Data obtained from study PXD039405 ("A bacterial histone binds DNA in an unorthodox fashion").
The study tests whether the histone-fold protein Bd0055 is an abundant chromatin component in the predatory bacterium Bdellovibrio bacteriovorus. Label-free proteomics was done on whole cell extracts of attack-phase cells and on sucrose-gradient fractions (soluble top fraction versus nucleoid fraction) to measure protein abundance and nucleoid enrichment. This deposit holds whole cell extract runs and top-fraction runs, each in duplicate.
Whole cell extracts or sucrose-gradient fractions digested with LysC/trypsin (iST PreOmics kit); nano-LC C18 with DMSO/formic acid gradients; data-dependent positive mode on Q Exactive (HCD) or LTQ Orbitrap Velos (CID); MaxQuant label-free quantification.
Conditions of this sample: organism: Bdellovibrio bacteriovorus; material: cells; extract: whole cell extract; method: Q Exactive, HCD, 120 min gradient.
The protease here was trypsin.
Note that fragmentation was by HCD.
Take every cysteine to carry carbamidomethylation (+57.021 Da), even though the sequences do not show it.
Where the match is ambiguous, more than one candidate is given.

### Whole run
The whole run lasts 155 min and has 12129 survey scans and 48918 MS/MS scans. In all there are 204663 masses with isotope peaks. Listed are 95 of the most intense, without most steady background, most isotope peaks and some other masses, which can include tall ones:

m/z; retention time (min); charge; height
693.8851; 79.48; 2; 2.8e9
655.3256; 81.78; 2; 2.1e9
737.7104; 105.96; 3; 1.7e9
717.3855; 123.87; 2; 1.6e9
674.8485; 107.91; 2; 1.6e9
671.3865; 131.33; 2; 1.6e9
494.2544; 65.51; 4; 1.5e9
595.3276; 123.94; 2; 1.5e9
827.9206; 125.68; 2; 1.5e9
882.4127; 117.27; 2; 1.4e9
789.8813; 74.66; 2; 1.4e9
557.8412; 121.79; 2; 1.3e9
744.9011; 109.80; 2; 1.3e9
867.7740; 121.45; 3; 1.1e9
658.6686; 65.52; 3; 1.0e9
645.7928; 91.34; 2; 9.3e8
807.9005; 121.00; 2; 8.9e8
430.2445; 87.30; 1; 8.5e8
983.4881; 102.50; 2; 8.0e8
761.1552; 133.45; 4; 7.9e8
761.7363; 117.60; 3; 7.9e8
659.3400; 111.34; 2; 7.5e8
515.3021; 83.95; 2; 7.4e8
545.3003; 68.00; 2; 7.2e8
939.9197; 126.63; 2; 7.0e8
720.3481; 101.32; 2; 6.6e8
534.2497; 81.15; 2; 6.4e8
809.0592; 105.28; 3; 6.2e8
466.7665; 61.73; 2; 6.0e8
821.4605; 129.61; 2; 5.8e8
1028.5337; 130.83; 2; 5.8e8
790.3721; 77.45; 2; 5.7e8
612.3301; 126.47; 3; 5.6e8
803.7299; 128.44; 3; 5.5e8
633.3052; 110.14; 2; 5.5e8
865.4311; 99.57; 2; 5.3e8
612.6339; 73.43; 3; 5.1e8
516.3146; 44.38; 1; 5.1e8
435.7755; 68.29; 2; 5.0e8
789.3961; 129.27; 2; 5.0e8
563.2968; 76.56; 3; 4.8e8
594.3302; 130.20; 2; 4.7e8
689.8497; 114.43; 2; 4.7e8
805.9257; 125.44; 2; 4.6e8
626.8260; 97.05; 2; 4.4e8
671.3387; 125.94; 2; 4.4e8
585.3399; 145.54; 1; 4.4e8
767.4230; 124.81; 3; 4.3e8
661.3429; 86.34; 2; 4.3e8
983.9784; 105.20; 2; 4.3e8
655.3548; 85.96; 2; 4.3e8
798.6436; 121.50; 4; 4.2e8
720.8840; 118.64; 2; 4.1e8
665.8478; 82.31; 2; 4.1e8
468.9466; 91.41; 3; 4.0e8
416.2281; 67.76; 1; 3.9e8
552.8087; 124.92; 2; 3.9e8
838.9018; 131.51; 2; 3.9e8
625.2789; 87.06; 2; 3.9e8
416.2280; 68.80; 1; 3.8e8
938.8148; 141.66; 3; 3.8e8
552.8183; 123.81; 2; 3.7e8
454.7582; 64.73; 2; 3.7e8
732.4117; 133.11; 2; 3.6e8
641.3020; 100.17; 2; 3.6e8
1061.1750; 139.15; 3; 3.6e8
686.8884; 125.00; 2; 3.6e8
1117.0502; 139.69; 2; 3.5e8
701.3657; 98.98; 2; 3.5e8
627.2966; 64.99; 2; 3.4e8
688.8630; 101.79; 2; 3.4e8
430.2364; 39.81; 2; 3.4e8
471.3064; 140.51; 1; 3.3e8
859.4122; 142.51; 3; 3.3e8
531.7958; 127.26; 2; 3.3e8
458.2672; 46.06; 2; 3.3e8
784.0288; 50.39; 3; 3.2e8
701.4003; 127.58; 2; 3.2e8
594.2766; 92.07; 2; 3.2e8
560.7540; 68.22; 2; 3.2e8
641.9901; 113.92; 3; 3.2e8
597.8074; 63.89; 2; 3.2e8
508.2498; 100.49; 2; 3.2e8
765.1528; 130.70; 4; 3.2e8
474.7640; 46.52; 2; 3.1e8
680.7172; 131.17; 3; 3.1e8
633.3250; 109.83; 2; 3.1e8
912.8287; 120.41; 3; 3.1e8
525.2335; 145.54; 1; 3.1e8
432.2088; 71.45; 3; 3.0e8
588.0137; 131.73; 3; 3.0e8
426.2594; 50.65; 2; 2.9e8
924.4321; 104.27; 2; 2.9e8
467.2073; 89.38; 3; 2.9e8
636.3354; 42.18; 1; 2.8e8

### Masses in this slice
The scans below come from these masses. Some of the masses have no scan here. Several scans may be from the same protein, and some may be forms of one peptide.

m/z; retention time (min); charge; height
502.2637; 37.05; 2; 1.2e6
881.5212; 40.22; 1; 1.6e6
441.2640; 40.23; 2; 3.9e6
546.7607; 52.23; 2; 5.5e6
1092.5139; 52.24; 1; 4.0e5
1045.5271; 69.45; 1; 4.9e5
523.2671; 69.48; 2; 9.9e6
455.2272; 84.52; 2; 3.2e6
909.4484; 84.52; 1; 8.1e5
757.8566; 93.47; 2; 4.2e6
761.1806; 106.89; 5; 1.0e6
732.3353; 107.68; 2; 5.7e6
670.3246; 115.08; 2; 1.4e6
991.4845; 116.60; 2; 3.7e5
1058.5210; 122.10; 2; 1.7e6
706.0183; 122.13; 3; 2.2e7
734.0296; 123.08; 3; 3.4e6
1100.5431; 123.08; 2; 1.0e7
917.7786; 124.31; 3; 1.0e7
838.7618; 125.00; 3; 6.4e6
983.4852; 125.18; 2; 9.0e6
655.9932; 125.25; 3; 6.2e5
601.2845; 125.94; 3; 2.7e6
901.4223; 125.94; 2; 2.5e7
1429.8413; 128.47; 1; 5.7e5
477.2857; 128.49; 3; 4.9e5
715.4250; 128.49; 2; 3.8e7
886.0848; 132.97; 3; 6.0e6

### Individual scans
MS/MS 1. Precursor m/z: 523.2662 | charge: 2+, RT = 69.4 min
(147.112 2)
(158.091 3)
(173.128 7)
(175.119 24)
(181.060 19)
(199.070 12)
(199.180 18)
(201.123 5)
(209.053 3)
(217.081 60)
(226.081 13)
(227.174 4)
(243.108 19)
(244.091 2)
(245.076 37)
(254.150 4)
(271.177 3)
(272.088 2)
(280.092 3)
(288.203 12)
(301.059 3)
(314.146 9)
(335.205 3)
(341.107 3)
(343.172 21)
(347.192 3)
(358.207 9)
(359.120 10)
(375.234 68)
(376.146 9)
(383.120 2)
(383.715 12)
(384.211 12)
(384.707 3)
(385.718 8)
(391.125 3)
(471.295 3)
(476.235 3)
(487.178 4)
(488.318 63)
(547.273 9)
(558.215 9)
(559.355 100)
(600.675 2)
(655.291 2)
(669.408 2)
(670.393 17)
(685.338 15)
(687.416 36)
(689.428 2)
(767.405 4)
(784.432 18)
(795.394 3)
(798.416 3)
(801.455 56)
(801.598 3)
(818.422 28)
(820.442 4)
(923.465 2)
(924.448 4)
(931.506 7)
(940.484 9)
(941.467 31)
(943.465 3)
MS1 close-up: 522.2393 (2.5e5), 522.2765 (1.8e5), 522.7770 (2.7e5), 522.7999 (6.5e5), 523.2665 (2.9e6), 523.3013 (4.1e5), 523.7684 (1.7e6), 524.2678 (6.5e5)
Proposed peptides:
1. DENQALSLR (0.99)
Ion assignments: 175.119 = y1+ | 288.203 = y2+ | 375.234 = y3+ | 488.318 = y4+ | 559.355 = y5+ | 687.416 = y6+ | 801.455 = y7+ | 245.076 = b2+ | 359.120 = b3+ | 487.178 = b4+ | 558.215 = b5+ | 158.091 = y1-NH3+ | 271.177 = y2-NH3+ | 358.207 = y3-NH3+ | 471.295 = y4-NH3+ | 669.408 = y6-H2O+ | 670.393 = y6-NH3+ | 335.205 = y6-H2O++ | 784.432 = y7-NH3+ | 341.107 = b3-H2O+ | 217.081 = a2+ | 173.128 = internal LS-CO | 201.123 = internal LS | 226.081 = internal EN-H2O | 243.108 = internal NQ | 244.091 = internal EN | 314.146 = internal NQA
Likely interfering peptide: ILGTIAEAEK (2+), giving 147.112 = y1+ | 227.174 = b2+ | 347.192 = y3+ | 476.235 = y4+ | 547.273 = y5+ | 818.422 = y8+ | 931.506 = y9+

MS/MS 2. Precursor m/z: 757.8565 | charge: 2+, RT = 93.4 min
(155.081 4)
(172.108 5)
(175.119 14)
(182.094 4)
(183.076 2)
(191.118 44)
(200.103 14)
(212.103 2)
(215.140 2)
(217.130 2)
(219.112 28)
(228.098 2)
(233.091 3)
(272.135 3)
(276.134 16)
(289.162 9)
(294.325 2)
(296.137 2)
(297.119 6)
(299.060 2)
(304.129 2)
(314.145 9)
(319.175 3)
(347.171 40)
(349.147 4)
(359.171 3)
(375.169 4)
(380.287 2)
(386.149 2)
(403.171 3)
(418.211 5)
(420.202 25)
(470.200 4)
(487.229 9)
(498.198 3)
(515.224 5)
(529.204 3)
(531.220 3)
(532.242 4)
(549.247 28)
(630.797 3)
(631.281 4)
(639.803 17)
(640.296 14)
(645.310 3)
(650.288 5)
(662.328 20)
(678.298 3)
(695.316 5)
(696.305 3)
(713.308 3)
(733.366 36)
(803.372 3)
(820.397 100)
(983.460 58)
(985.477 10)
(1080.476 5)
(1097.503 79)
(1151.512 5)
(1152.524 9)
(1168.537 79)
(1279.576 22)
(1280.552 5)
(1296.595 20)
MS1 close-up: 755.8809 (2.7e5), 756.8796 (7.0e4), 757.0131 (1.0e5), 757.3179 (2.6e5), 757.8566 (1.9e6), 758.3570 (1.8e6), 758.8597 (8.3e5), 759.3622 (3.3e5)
Proposed peptides:
1. AFQANYSALEMNR (0.70)
2. AFQANYSAIEMNR (0.25)
Ion assignments, taking the likeliest candidate: 175.119 = y1+ | 289.162 = y2+ | 420.202 = y3+ | 549.247 = y4+ | 662.328 = y5+ | 733.366 = y6+ | 820.397 = y7+ | 983.460 = y8+ | 1097.503 = y9+ | 1168.537 = y10+ | 1296.595 = y11+ | 219.112 = b2+ | 347.171 = b3+ | 418.211 = b4+ | 695.316 = b6+ | 272.135 = y2-NH3+ | 403.171 = y3-NH3+ | 803.372 = y7-NH3+ | 1080.476 = y9-NH3+ | 1151.512 = y10-NH3+ | 1279.576 = y11-NH3+ | 639.803 = y11-H2O++ | 640.296 = y11-NH3++ | 515.224 = b5-NH3+ | 191.118 = a2+ | 319.175 = a3+ | 172.108 = internal QA-CO | 200.103 = internal QA | 276.134 = internal FQ | 314.145 = internal QAN | 349.147 = internal ANY

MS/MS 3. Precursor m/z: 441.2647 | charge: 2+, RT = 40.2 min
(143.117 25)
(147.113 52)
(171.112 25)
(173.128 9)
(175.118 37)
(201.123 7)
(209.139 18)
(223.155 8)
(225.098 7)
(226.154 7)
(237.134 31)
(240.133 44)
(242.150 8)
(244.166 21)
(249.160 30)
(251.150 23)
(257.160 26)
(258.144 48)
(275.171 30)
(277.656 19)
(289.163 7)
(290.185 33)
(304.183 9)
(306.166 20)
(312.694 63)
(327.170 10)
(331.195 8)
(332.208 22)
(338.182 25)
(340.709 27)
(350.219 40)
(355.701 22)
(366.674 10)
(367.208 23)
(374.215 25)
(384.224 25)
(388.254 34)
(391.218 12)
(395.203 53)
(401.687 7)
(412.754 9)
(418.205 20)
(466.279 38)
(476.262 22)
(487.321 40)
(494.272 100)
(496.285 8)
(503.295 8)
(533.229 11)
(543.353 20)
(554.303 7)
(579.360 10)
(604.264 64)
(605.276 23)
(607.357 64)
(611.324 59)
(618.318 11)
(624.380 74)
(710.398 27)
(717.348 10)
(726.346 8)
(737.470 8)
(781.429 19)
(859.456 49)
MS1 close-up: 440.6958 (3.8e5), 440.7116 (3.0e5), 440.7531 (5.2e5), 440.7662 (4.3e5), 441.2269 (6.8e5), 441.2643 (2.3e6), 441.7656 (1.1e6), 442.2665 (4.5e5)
Proposed peptides:
1. GSLHVIQK (0.99)
Ion assignments: 147.113 = y1+ | 275.171 = y2+ | 388.254 = y3+ | 487.321 = y4+ | 244.166 = y4++ | 624.380 = y5+ | 312.694 = y5++ | 737.470 = y6+ | 412.754 = y7++ | 258.144 = b3+ | 395.203 = b4+ | 494.272 = b5+ | 607.357 = b6+ | 304.183 = b6++ | 257.160 = y2-H2O+ | 240.133 = b3-H2O+ | 476.262 = b5-H2O+ | 367.208 = a4+ | 466.279 = a5+ | 579.360 = a6+ | 173.128 = internal SL-CO | 201.123 = internal SL | 209.139 = internal HV-CO | 223.155 = internal LH-CO | 237.134 = internal HV | 242.150 = internal IQ | 251.150 = internal LH | 338.182 = internal SLH | 350.219 = internal LHV

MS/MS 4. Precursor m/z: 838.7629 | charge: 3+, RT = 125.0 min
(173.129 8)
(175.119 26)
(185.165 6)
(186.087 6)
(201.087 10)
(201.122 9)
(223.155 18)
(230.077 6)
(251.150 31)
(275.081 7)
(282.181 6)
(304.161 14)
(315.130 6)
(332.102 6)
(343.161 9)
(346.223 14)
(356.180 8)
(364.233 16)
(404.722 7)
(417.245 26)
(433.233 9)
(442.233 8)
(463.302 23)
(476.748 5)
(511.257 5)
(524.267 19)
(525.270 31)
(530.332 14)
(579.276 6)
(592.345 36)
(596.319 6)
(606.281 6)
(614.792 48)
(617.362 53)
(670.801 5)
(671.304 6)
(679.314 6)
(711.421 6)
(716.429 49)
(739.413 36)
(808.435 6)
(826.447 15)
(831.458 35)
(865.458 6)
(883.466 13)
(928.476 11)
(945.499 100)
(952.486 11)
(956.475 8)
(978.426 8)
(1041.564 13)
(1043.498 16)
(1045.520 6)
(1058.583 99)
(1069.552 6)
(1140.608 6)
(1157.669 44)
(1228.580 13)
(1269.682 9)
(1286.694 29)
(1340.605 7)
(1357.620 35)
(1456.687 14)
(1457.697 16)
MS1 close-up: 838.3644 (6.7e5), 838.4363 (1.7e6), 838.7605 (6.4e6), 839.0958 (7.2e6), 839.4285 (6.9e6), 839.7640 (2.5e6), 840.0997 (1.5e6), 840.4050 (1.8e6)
Proposed peptides:
1. HILVEFSGCNAEVLNDVSIIER (0.99)
Ion assignments: 175.119 = y1+ | 304.161 = y2+ | 417.245 = y3+ | 530.332 = y4+ | 617.362 = y5+ | 716.429 = y6+ | 831.458 = y7+ | 945.499 = y8+ | 1058.583 = y9+ | 1286.694 = y11+ | 251.150 = b2+ | 364.233 = b3+ | 463.302 = b4+ | 592.345 = b5+ | 739.413 = b6+ | 826.447 = b7+ | 883.466 = b8+ | 442.233 = b8++ | 1043.498 = b9+ | 579.276 = b10++ | 1228.580 = b11+ | 614.792 = b11++ | 1357.620 = b12+ | 679.314 = b12++ | 1456.687 = b13+ | 928.476 = y8-NH3+ | 1041.564 = y9-NH3+ | 346.223 = b3-H2O+ | 808.435 = b7-H2O+ | 404.722 = b7-H2O++ | 865.458 = b8-H2O+ | 433.233 = b8-H2O++ | 606.281 = b11-NH3++ | 1340.605 = b12-NH3+ | 670.801 = b12-NH3++ | 223.155 = a2+ | 711.421 = a6+ | 173.129 = internal SI-CO | 186.087 = internal NA | 201.087 = internal AE | 201.122 = internal SI | 230.077 = internal ND | 275.081 = internal CN | 315.130 = internal NAE | 332.102 = internal GCN | 343.161 = internal LND | 671.304 = b12-NH3++ isotope | 1457.697 = b13+ isotope

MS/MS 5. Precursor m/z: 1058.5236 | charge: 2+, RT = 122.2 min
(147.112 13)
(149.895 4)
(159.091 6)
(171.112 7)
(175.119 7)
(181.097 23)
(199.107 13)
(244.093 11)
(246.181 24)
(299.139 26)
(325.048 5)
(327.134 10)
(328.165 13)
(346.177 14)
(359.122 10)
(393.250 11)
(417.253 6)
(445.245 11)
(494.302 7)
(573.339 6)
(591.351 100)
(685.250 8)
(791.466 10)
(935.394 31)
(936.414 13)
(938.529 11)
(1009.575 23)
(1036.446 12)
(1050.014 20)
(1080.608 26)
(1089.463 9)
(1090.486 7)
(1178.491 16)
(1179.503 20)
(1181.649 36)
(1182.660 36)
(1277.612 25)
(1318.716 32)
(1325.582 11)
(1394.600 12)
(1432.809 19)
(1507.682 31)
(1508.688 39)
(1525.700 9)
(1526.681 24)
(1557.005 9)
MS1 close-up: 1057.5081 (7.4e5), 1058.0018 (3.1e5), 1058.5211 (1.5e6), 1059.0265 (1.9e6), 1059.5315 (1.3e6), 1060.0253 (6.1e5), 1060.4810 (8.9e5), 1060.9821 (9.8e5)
Proposed peptides:
1. YYNEDLHTAAFSLPTFVK (0.99)
Ion assignments: 147.112 = y1+ | 246.181 = y2+ | 393.250 = y3+ | 494.302 = y4+ | 591.351 = y5+ | 791.466 = y7+ | 938.529 = y8+ | 1009.575 = y9+ | 1080.608 = y10+ | 1181.649 = y11+ | 1318.716 = y12+ | 327.134 = b2+ | 685.250 = b5+ | 935.394 = b7+ | 1036.446 = b8+ | 1325.582 = b11+ | 1525.700 = b13+ | 573.339 = y5-H2O+ | 1089.463 = b9-H2O+ | 1394.600 = b12-H2O+ | 1507.682 = b13-H2O+ | 1508.688 = b13-NH3+ | 299.139 = a2+ | 1050.014 = prec-NH3++ | 171.112 = internal PT-CO | 181.097 = internal PT-H2O | 199.107 = internal PT | 244.093 = internal NE | 328.165 = internal PTF-H2O | 346.177 = internal PTF | 359.122 = internal NED | 445.245 = internal FSLP | 1182.660 = y11+ isotope

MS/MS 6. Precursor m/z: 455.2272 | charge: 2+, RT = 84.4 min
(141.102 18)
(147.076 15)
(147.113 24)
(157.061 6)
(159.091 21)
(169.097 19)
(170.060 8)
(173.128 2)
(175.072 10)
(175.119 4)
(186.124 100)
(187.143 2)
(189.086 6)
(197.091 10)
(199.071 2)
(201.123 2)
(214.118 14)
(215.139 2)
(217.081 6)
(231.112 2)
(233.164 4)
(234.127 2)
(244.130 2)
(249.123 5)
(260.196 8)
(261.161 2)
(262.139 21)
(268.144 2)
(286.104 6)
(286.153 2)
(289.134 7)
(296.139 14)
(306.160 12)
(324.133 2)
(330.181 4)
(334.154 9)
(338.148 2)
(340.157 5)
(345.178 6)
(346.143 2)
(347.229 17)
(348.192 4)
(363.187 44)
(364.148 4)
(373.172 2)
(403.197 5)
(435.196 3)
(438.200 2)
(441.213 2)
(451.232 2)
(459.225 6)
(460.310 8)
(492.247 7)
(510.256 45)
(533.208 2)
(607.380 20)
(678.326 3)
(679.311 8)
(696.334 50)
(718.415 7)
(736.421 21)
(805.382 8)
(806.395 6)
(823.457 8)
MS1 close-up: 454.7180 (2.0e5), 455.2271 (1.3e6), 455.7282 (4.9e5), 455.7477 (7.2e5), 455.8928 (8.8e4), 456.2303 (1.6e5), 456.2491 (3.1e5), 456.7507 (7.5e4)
Proposed peptides:
1. NVWFTDK (0.99)
Ion assignments: 147.113 = y1+ | 262.139 = y2+ | 363.187 = y3+ | 510.256 = y4+ | 696.334 = y5+ | 214.118 = b2+ | 244.130 = y2-H2O+ | 345.178 = y3-H2O+ | 492.247 = y4-H2O+ | 678.326 = y5-H2O+ | 679.311 = y5-NH3+ | 340.157 = y5-NH3++ | 197.091 = b2-NH3+ | 186.124 = a2+ | 189.086 = internal TD-CO | 199.071 = internal TD-H2O | 217.081 = internal TD | 231.112 = internal FT-H2O | 249.123 = internal FT | 286.153 = internal VW | 306.160 = internal WF-CO | 334.154 = internal WF | 364.148 = internal FTD | 159.091 = imm W
Likely interfering peptide: SSEFLSLK (2+), giving 175.072 = b2+ | 260.196 = y2+ | 347.229 = y3+ | 460.310 = y4+ | 607.380 = y5+ | 736.421 = y6+ | 823.457 = y7+

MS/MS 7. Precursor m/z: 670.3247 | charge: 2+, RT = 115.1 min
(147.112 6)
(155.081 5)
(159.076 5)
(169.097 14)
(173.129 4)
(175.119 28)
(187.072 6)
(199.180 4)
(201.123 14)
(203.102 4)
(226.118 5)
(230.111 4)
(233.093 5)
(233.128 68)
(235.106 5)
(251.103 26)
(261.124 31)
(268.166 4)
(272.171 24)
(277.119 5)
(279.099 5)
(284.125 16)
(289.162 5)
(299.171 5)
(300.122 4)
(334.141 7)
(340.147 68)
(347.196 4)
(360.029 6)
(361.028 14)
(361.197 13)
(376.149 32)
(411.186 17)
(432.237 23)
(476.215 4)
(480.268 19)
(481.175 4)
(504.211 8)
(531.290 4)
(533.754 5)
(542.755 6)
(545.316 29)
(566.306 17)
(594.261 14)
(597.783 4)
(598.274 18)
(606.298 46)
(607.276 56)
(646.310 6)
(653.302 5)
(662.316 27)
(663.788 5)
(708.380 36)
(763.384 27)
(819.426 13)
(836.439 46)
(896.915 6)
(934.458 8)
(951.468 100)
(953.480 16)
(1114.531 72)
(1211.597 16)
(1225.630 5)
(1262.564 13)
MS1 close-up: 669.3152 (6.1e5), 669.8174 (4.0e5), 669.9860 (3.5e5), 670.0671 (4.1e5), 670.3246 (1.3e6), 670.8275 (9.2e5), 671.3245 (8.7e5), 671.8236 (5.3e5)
Proposed peptides:
1. GAPYDQYLAWR (0.99)
Ion assignments: 175.119 = y1+ | 361.197 = y2+ | 432.237 = y3+ | 545.316 = y4+ | 708.380 = y5+ | 836.439 = y6+ | 951.468 = y7+ | 1114.531 = y8+ | 1211.597 = y9+ | 606.298 = y9++ | 226.118 = b3+ | 504.211 = b5+ | 819.426 = y6-NH3+ | 934.458 = y7-NH3+ | 597.783 = y9-NH3++ | 476.215 = a5+ | 376.149 = internal PYD

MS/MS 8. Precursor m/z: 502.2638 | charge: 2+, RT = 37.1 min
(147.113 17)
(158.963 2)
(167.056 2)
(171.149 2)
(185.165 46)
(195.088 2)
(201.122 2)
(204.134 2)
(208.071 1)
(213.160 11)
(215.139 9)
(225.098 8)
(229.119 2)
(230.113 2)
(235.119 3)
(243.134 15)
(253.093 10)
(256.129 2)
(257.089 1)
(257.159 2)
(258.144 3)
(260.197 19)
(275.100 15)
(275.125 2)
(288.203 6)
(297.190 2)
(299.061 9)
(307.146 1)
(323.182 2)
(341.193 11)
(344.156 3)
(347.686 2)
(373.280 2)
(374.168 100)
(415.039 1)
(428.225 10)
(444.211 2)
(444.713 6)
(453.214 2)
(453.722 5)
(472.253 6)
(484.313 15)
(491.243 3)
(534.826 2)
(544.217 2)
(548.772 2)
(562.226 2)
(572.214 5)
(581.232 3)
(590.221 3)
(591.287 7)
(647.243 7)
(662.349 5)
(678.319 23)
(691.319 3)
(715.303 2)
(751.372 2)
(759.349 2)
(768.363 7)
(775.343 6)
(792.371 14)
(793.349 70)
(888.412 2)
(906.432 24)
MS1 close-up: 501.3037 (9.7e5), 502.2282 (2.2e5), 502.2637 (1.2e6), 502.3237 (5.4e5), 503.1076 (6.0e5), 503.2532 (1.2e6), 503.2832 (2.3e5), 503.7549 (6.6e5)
Proposed peptides:
1. VLESFSHGK (0.55)
Ion assignments: 147.113 = y1+ | 204.134 = y2+ | 341.193 = y3+ | 428.225 = y4+ | 213.160 = b2+ | 323.182 = y3-H2O+ | 185.165 = a2+

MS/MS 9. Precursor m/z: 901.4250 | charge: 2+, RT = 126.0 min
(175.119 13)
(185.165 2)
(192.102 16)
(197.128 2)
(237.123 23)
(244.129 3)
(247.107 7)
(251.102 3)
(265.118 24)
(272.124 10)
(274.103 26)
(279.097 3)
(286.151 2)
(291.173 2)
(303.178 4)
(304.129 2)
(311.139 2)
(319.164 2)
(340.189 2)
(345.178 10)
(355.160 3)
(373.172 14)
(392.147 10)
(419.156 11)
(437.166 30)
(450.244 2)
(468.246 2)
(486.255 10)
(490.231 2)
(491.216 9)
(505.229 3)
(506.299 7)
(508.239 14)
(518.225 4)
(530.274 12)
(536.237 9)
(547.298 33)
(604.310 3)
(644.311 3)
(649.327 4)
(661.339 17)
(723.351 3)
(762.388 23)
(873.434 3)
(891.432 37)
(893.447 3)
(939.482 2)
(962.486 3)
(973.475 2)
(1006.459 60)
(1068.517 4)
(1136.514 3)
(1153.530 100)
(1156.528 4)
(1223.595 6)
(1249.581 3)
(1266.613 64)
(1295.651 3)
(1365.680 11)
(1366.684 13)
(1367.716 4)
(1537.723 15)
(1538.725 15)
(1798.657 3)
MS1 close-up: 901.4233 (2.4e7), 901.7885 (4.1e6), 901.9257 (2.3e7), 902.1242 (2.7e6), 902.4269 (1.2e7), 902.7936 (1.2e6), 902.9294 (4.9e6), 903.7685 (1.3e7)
Proposed peptides:
1. YTGDVLFDETNPFQR (0.99)
Ion assignments: 175.119 = y1+ | 303.178 = y2+ | 450.244 = y3+ | 547.298 = y4+ | 661.339 = y5+ | 762.388 = y6+ | 891.432 = y7+ | 1006.459 = y8+ | 1153.530 = y9+ | 1266.613 = y10+ | 1365.680 = y11+ | 1537.723 = y13+ | 265.118 = b2+ | 437.166 = b4+ | 536.237 = b5+ | 286.151 = y2-NH3+ | 530.274 = y4-NH3+ | 644.311 = y5-NH3+ | 1249.581 = y10-NH3+ | 247.107 = b2-H2O+ | 304.129 = b3-H2O+ | 419.156 = b4-H2O+ | 518.225 = b5-H2O+ | 237.123 = a2+ | 508.239 = a5+ | 272.124 = internal GDV | 274.103 = internal TGD | 373.172 = internal TGDV | 392.147 = internal FDE | 505.229 = internal LFDE | 1366.684 = y11+ isotope | 1538.725 = y13+ isotope

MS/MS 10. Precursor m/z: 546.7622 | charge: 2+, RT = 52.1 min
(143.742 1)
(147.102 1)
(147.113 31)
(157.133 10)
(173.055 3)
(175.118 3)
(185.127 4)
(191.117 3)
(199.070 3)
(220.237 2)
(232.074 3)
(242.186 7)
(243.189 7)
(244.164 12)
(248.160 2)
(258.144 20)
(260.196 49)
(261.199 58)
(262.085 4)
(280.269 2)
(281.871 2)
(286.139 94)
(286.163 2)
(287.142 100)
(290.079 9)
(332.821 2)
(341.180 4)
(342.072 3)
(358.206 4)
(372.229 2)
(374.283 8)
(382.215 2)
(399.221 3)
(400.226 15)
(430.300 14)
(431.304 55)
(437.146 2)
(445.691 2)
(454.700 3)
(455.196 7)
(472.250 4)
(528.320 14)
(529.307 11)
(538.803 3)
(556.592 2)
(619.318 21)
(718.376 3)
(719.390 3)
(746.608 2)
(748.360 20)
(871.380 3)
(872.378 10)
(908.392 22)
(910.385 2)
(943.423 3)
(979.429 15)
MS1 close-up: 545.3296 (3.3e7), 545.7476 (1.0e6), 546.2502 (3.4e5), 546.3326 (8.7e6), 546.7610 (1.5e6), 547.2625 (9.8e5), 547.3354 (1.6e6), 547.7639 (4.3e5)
Proposed peptides:
1. IACEFNNPK (0.99)
Ion assignments: 147.113 = y1+ | 244.164 = y2+ | 358.206 = y3+ | 472.250 = y4+ | 619.318 = y5+ | 748.360 = y6+ | 908.392 = y7+ | 454.700 = y7++ | 979.429 = y8+ | 185.127 = b2+ | 341.180 = y3-NH3+ | 445.691 = y7-H2O++ | 157.133 = a2+ | 437.146 = internal CEF

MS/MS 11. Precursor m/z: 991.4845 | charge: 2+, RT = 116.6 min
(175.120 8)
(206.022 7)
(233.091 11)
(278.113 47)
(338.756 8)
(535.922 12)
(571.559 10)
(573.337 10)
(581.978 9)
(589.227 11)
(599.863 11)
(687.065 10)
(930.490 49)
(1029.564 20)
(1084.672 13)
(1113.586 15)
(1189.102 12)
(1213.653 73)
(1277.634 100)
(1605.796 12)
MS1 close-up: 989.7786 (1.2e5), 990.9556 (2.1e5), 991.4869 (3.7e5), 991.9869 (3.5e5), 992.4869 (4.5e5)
Proposed peptides:
1. YNVDNVTM[+15.9949]VEIDEAVVR (0.90)
Ion assignments: 175.120 = y1+ | 573.337 = y5+ | 930.490 = y8+ | 1029.564 = y9+ | 1277.634 = y11+ | 1605.796 = y14+ | 278.113 = b2+ | 1213.653 = y11-CH4SO+ | 589.227 = b5-NH3+

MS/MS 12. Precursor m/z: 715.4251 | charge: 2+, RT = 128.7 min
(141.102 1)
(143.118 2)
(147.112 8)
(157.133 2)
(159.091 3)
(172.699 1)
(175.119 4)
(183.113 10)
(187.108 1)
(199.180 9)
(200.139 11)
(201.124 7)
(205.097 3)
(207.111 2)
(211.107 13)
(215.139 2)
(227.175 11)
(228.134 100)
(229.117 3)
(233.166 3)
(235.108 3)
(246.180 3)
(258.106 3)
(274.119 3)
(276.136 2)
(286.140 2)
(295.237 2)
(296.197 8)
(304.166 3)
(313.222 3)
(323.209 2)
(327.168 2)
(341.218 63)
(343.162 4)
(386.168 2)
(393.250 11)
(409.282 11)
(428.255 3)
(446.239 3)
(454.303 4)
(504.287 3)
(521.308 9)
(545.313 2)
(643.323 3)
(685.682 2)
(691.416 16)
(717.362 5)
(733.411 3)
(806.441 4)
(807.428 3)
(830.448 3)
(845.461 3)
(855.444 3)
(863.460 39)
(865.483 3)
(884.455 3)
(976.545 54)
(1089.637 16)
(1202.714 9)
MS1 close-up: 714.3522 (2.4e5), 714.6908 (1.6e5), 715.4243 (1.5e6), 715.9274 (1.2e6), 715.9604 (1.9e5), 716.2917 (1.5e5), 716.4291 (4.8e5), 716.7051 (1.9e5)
Proposed peptides:
1. LNLIIGDGIQFVK (0.99)
Ion assignments: 147.112 = y1+ | 246.180 = y2+ | 393.250 = y3+ | 521.308 = y4+ | 691.416 = y6+ | 806.441 = y7+ | 863.460 = y8+ | 976.545 = y9+ | 1089.637 = y10+ | 545.313 = y10++ | 1202.714 = y11+ | 228.134 = b2+ | 341.218 = b3+ | 454.303 = b4+ | 504.287 = y4-NH3+ | 845.461 = y8-H2O+ | 211.107 = b2-NH3+ | 323.209 = b3-H2O+ | 200.139 = a2+ | 313.222 = a3+ | 199.180 = internal LI-CO | 227.175 = internal LI | 276.136 = internal QF | 286.140 = internal IGD | 343.162 = internal IGDG | 446.239 = internal GIQF

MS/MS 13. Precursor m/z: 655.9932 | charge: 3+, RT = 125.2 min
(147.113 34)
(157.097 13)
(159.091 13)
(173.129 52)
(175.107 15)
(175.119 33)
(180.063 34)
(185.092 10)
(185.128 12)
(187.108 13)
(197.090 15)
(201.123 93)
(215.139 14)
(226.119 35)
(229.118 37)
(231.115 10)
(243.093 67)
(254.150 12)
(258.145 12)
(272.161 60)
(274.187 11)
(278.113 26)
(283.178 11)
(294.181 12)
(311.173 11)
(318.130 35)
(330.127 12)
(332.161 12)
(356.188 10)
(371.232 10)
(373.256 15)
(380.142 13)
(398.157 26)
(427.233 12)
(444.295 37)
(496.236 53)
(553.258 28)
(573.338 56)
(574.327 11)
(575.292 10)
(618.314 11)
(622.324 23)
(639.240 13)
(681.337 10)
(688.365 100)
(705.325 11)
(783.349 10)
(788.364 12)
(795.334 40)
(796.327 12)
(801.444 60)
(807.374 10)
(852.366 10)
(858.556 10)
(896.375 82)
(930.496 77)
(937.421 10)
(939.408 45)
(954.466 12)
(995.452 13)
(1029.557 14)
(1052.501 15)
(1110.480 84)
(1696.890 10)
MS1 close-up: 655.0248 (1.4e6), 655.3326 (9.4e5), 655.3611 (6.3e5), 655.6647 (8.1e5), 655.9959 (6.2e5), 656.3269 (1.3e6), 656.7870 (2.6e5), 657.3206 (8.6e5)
Against scan 11, the neutral mass is about 16.00 Da lighter. Recurring here: that scan's b2+, y1+, y5+, y8+ and y9+.
Proposed peptides:
1. YNVDNVTMVEIDEAVVR (0.99)
Ion assignments: 175.119 = y1+ | 274.187 = y2+ | 373.256 = y3+ | 444.295 = y4+ | 573.338 = y5+ | 688.365 = y6+ | 801.444 = y7+ | 930.496 = y8+ | 1029.557 = y9+ | 278.113 = b2+ | 705.325 = b6+ | 937.421 = b8+ | 622.324 = y11-H2O++ | 788.364 = b7-H2O+

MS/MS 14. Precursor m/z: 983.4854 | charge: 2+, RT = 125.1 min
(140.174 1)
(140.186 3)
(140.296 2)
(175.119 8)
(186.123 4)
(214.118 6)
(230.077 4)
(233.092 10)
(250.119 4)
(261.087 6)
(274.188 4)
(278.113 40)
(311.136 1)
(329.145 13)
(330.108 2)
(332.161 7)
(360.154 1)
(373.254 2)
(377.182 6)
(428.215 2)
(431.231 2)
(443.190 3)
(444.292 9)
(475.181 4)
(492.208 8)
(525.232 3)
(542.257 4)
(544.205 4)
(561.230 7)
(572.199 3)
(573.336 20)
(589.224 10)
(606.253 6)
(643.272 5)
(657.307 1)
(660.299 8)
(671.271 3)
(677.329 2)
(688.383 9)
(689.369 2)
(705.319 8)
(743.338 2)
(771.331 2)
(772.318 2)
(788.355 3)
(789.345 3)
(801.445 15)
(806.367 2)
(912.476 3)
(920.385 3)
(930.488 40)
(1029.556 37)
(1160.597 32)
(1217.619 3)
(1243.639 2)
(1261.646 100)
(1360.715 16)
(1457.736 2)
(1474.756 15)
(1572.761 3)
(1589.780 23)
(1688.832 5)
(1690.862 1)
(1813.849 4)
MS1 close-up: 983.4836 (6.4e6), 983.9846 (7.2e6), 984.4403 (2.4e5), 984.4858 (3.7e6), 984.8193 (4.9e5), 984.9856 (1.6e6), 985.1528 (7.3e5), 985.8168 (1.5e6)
The same neutral mass as scan 13, in a different charge state and at about the same time. Recurring here: that scan's y1+, y2+, y3+, y4+, y5+, y7+, y8+ and y9+.
Proposed peptides:
1. YNVDNVTMVEIDEAVVR (0.99)
Ion assignments: 175.119 = y1+ | 274.188 = y2+ | 373.254 = y3+ | 444.292 = y4+ | 573.336 = y5+ | 801.445 = y7+ | 930.488 = y8+ | 1029.556 = y9+ | 1160.597 = y10+ | 1261.646 = y11+ | 1360.715 = y12+ | 1474.756 = y13+ | 1589.780 = y14+ | 278.113 = b2+ | 377.182 = b3+ | 492.208 = b4+ | 606.253 = b5+ | 705.319 = b6+ | 806.367 = b7+ | 912.476 = y8-H2O+ | 1243.639 = y11-H2O+ | 1457.736 = y13-NH3+ | 1572.761 = y14-NH3+ | 261.087 = b2-NH3+ | 360.154 = b3-NH3+ | 475.181 = b4-NH3+ | 589.224 = b5-NH3+ | 788.355 = b7-H2O+ | 789.345 = b7-NH3+ | 920.385 = b8-NH3+ | 250.119 = a2+ | 677.329 = a6+ | 186.123 = internal NV-CO | 214.118 = internal NV | 230.077 = internal DN | 329.145 = internal NVD | 332.161 = internal VTM | 428.215 = internal VDNV | 431.231 = internal VTMV | 443.190 = internal NVDN

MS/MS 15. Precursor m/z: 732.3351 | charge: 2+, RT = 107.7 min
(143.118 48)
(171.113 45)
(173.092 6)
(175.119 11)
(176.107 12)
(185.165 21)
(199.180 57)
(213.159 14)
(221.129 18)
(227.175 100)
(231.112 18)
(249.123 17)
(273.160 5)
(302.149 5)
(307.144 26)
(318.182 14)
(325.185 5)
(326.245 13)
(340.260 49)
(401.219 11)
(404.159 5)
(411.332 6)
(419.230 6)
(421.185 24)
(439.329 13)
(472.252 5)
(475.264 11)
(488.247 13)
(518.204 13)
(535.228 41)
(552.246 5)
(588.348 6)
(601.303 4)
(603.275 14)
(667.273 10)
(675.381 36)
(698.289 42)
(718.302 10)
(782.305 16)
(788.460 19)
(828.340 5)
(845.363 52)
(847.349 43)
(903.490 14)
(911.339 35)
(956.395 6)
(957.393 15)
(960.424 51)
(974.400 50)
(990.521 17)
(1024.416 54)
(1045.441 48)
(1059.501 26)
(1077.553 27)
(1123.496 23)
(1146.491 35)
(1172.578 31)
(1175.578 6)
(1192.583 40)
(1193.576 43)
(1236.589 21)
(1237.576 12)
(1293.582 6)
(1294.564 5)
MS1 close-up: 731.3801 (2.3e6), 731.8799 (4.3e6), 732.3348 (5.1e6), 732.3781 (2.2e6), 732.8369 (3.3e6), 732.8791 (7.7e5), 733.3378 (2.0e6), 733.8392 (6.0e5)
Proposed peptides:
1. GLFTAEFYNNCK (0.99)
Ion assignments: 307.144 = y2+ | 421.185 = y3+ | 535.228 = y4+ | 698.289 = y5+ | 845.363 = y6+ | 974.400 = y7+ | 1045.441 = y8+ | 1146.491 = y9+ | 171.113 = b2+ | 318.182 = b3+ | 419.230 = b4+ | 404.159 = y3-NH3+ | 518.204 = y4-NH3+ | 828.340 = y6-NH3+ | 956.395 = y7-H2O+ | 401.219 = b4-H2O+ | 472.252 = b5-H2O+ | 601.303 = b6-H2O+ | 143.118 = a2+
Likely interfering peptide: GLVDSSDLSLNVSR (2+), giving 175.119 = y1+ | 475.264 = y4+ | 588.348 = y5+ | 675.381 = y6+ | 788.460 = y7+ | 903.490 = y8+ | 990.521 = y9+ | 1077.553 = y10+ | 1192.583 = y11+

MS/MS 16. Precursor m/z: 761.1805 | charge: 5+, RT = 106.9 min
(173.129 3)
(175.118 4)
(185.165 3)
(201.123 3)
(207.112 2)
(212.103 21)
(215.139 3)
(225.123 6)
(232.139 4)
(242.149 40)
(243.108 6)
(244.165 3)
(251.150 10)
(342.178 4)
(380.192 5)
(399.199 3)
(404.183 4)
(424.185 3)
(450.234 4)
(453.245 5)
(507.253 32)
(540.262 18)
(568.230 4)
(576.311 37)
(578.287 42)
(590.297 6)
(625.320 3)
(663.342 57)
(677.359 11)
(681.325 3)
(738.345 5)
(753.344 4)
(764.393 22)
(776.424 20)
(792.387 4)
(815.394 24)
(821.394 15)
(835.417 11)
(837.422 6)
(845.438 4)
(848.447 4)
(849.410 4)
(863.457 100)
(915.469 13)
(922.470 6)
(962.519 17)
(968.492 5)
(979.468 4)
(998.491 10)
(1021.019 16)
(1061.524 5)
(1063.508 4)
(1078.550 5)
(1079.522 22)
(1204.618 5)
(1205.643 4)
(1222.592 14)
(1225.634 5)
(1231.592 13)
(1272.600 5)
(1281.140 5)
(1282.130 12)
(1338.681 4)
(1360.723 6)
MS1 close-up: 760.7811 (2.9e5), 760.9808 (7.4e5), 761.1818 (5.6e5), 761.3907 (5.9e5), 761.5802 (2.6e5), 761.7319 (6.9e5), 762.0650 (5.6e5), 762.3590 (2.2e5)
Proposed peptides:
1. LHELIAQHPDAVVIAHPECDESVLQYASVAGSTSR via the M+2 peak (0.90)
Ion assignments: 175.118 = y1+ | 450.234 = y4+ | 507.253 = y5+ | 578.287 = y6+ | 677.359 = y7+ | 764.393 = y8+ | 835.417 = y9+ | 998.491 = y10+ | 1338.681 = y13+ | 251.150 = b2+ | 380.192 = b3+ | 1225.634 = b11+ | 792.387 = b21+++ | 1231.592 = b22++ | 821.394 = b22+++ | 1281.140 = b23++ | 1222.592 = y12-NH3+ | 1272.600 = b23-NH3++

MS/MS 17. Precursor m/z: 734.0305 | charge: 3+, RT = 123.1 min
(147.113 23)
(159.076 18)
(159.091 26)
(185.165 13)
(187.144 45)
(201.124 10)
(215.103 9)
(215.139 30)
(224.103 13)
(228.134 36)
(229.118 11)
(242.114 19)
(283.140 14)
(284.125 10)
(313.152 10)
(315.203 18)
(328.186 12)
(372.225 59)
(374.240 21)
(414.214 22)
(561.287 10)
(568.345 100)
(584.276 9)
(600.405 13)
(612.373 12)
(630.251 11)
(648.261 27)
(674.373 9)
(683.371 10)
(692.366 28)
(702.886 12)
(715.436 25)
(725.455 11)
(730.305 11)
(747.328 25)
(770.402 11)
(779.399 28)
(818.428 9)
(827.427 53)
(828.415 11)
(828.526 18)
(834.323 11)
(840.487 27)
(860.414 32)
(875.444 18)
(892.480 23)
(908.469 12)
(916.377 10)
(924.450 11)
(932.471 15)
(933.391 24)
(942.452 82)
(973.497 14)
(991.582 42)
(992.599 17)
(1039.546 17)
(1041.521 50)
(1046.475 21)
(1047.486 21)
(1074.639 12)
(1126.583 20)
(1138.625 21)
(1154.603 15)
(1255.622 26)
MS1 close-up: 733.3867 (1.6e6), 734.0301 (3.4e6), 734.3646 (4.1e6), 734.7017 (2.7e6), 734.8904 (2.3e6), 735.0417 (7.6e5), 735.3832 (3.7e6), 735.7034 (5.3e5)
Proposed peptides:
1. DAPANSYDVIIVDGSDPVGPAK (0.90)
2. DAAPNSYDVIIVDGSDPVGPAK (0.05)
Ion assignments, taking the likeliest candidate: 147.113 = y1+ | 315.203 = y3+ | 372.225 = y4+ | 568.345 = y6+ | 683.371 = y7+ | 770.402 = y8+ | 827.427 = y9+ | 414.214 = y9++ | 942.452 = y10+ | 1041.521 = y11+ | 1154.603 = y12+ | 284.125 = b3+ | 834.323 = b8+ | 933.391 = b9+ | 1046.475 = b10+ | 201.124 = y2-NH3+ | 924.450 = y10-H2O+ | 916.377 = b9-NH3+ | 159.076 = a2+ | 283.140 = internal PAN | 328.186 = internal DVI | 648.261 = internal PANSYD | 1047.486 = b10+ isotope

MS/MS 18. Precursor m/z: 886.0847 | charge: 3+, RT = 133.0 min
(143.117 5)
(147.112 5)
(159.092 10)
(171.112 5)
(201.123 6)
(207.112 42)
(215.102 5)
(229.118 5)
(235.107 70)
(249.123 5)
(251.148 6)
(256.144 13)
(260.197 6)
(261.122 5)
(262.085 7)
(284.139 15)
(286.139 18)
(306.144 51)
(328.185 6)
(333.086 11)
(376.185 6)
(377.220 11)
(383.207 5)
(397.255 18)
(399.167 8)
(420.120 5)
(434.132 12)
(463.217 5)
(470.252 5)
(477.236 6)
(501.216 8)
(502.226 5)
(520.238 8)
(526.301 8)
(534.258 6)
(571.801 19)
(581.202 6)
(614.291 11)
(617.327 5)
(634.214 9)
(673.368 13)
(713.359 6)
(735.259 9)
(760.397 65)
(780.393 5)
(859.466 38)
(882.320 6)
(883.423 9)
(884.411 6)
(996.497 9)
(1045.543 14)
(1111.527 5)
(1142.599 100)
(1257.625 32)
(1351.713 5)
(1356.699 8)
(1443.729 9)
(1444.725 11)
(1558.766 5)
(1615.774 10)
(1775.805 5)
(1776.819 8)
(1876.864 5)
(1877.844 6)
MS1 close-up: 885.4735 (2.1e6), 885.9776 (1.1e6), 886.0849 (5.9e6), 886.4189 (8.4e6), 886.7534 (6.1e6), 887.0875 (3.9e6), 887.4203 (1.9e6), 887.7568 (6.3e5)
Proposed peptides:
1. YAAVDLFTCGDSVDPWVSFEHLK (0.99)
Ion assignments: 147.112 = y1+ | 260.197 = y2+ | 397.255 = y3+ | 526.301 = y4+ | 673.368 = y5+ | 760.397 = y6+ | 859.466 = y7+ | 1045.543 = y8+ | 1142.599 = y9+ | 571.801 = y9++ | 1257.625 = y10+ | 1356.699 = y11+ | 1443.729 = y12+ | 1558.766 = y13+ | 1615.774 = y14+ | 1775.805 = y15+ | 1876.864 = y16+ | 235.107 = b2+ | 306.144 = b3+ | 520.238 = b5+ | 780.393 = b7+ | 328.185 = y5-H2O++ | 713.359 = y12-H2O++ | 502.226 = b5-H2O+ | 207.112 = a2+ | 143.117 = internal AV-CO | 171.112 = internal AV | 201.123 = internal DL-CO | 215.102 = internal VD | 229.118 = internal DL | 249.123 = internal FT | 251.148 = internal HL | 256.144 = internal PW-CO | 262.085 = internal TC | 284.139 = internal PW | 286.139 = internal AVD | 333.086 = internal CGD | 376.185 = internal DLF | 383.207 = internal PWV | 399.167 = internal DPW | 420.120 = internal CGDS | 434.132 = internal TCGD | 463.217 = internal VSFE | 477.236 = internal DLFT | 159.092 = imm W | 1444.725 = y12+ isotope | 1776.819 = y15+ isotope

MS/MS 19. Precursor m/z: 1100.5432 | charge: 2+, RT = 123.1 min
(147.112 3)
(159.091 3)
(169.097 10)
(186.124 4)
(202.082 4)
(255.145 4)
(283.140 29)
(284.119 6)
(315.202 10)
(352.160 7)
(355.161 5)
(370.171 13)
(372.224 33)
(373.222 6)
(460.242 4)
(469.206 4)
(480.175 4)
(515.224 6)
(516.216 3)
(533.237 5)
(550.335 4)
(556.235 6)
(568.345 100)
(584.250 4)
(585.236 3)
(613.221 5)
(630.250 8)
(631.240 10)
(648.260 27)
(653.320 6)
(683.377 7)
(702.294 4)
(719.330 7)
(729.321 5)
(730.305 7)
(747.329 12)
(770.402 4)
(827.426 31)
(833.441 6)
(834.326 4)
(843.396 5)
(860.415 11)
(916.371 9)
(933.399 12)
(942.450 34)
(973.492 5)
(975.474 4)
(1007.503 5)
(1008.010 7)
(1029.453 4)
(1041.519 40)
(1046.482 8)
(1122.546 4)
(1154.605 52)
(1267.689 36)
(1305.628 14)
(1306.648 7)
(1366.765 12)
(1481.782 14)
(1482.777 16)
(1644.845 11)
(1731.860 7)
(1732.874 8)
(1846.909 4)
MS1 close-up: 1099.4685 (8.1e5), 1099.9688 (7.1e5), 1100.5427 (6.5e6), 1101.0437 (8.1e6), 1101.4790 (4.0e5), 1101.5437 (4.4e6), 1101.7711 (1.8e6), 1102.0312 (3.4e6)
Same neutral mass as scan 17, in a different charge state and at about the same time. Recurring here: scan 17's y4+, y6+, y7+, y8+, y9+, y10+, y11+ and y12+.
Proposed peptides:
1. DAPANSYDVIIVDGSDPVGPAK (0.95)
Ion assignments: 147.112 = y1+ | 315.202 = y3+ | 372.224 = y4+ | 568.345 = y6+ | 683.377 = y7+ | 770.402 = y8+ | 827.426 = y9+ | 942.450 = y10+ | 1041.519 = y11+ | 1154.605 = y12+ | 1267.689 = y13+ | 1366.765 = y14+ | 1481.782 = y15+ | 1644.845 = y16+ | 1007.503 = y20++ | 355.161 = b4+ | 469.206 = b5+ | 556.235 = b6+ | 834.326 = b8+ | 933.399 = b9+ | 1046.482 = b10+ | 916.371 = b9-NH3+ | 1029.453 = b10-NH3+ | 169.097 = internal AP | 202.082 = internal NS | 283.140 = internal PAN | 370.171 = internal PANS | 480.175 = internal NSYD | 533.237 = internal PANSY | 648.260 = internal PANSYD | 1008.010 = y20++ isotope | 1482.777 = y15+ isotope

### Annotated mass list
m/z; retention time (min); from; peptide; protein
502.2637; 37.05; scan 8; VLESFSHGK (uncertain); a variant or close relative of speE, if the peptide is right
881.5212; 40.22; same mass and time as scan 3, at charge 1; GSLHVIQK; speE
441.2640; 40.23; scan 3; GSLHVIQK; speE
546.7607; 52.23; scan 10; IACEFNNPK; speE
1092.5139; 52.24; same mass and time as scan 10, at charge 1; IACEFNNPK; speE
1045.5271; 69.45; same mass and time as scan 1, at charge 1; DENQALSLR; speE
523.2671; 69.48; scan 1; DENQALSLR; speE
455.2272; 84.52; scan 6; NVWFTDK; speE
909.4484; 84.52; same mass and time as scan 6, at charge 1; NVWFTDK; speE
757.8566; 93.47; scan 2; AFQANYSALEMNR (I or L uncertain); speE
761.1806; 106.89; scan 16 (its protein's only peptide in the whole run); LHELIAQHPDAVVIAHPECDESVLQYASVAGSTSR via the M+2 peak; nadA (rests on one peptide)
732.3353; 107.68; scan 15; GLFTAEFYNNCK; speE
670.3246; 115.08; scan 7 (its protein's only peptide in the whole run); GAPYDQYLAWR; nadA (rests on one peptide)
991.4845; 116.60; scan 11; YNVDNVTM[+15.9949]VEIDEAVVR; speE
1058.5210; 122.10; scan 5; YYNEDLHTAAFSLPTFVK; speE
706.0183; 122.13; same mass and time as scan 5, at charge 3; YYNEDLHTAAFSLPTFVK; speE
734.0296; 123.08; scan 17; DAPANSYDVIIVDGSDPVGPAK; speE
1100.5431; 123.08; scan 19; DAPANSYDVIIVDGSDPVGPAK; speE
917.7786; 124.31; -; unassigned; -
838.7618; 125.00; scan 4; HILVEFSGCNAEVLNDVSIIER; speE
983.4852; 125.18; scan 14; YNVDNVTMVEIDEAVVR; speE
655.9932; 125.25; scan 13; YNVDNVTMVEIDEAVVR; speE
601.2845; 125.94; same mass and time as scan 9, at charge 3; YTGDVLFDETNPFQR; speE
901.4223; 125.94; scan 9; YTGDVLFDETNPFQR; speE
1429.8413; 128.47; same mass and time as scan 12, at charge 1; LNLIIGDGIQFVK; speE
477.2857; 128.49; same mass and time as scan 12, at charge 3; LNLIIGDGIQFVK; speE
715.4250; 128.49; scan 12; LNLIIGDGIQFVK; speE
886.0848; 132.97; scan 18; YAAVDLFTCGDSVDPWVSFEHLK; speE

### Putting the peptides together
- Scans 1, 2, 3, 4, 5, 6, 9, 10, 11, 12, 13, 14, 15, 17, 18 and 19: 13 peptides of S-adenosylmethionine decarboxylase proenzyme (speE, Q6MHD4). These scans cover residues 7-28, 75-97, 99-119, 144-174, 238-254, 263-318 and 404-421 of its 428 residues. Scan 8 may belong here too.
- Scans 7 and 16: 2 peptides of Quinolinate synthase (nadA, Q6MH28). These scans cover residues 90-100 and 182-216 of its 321 residues.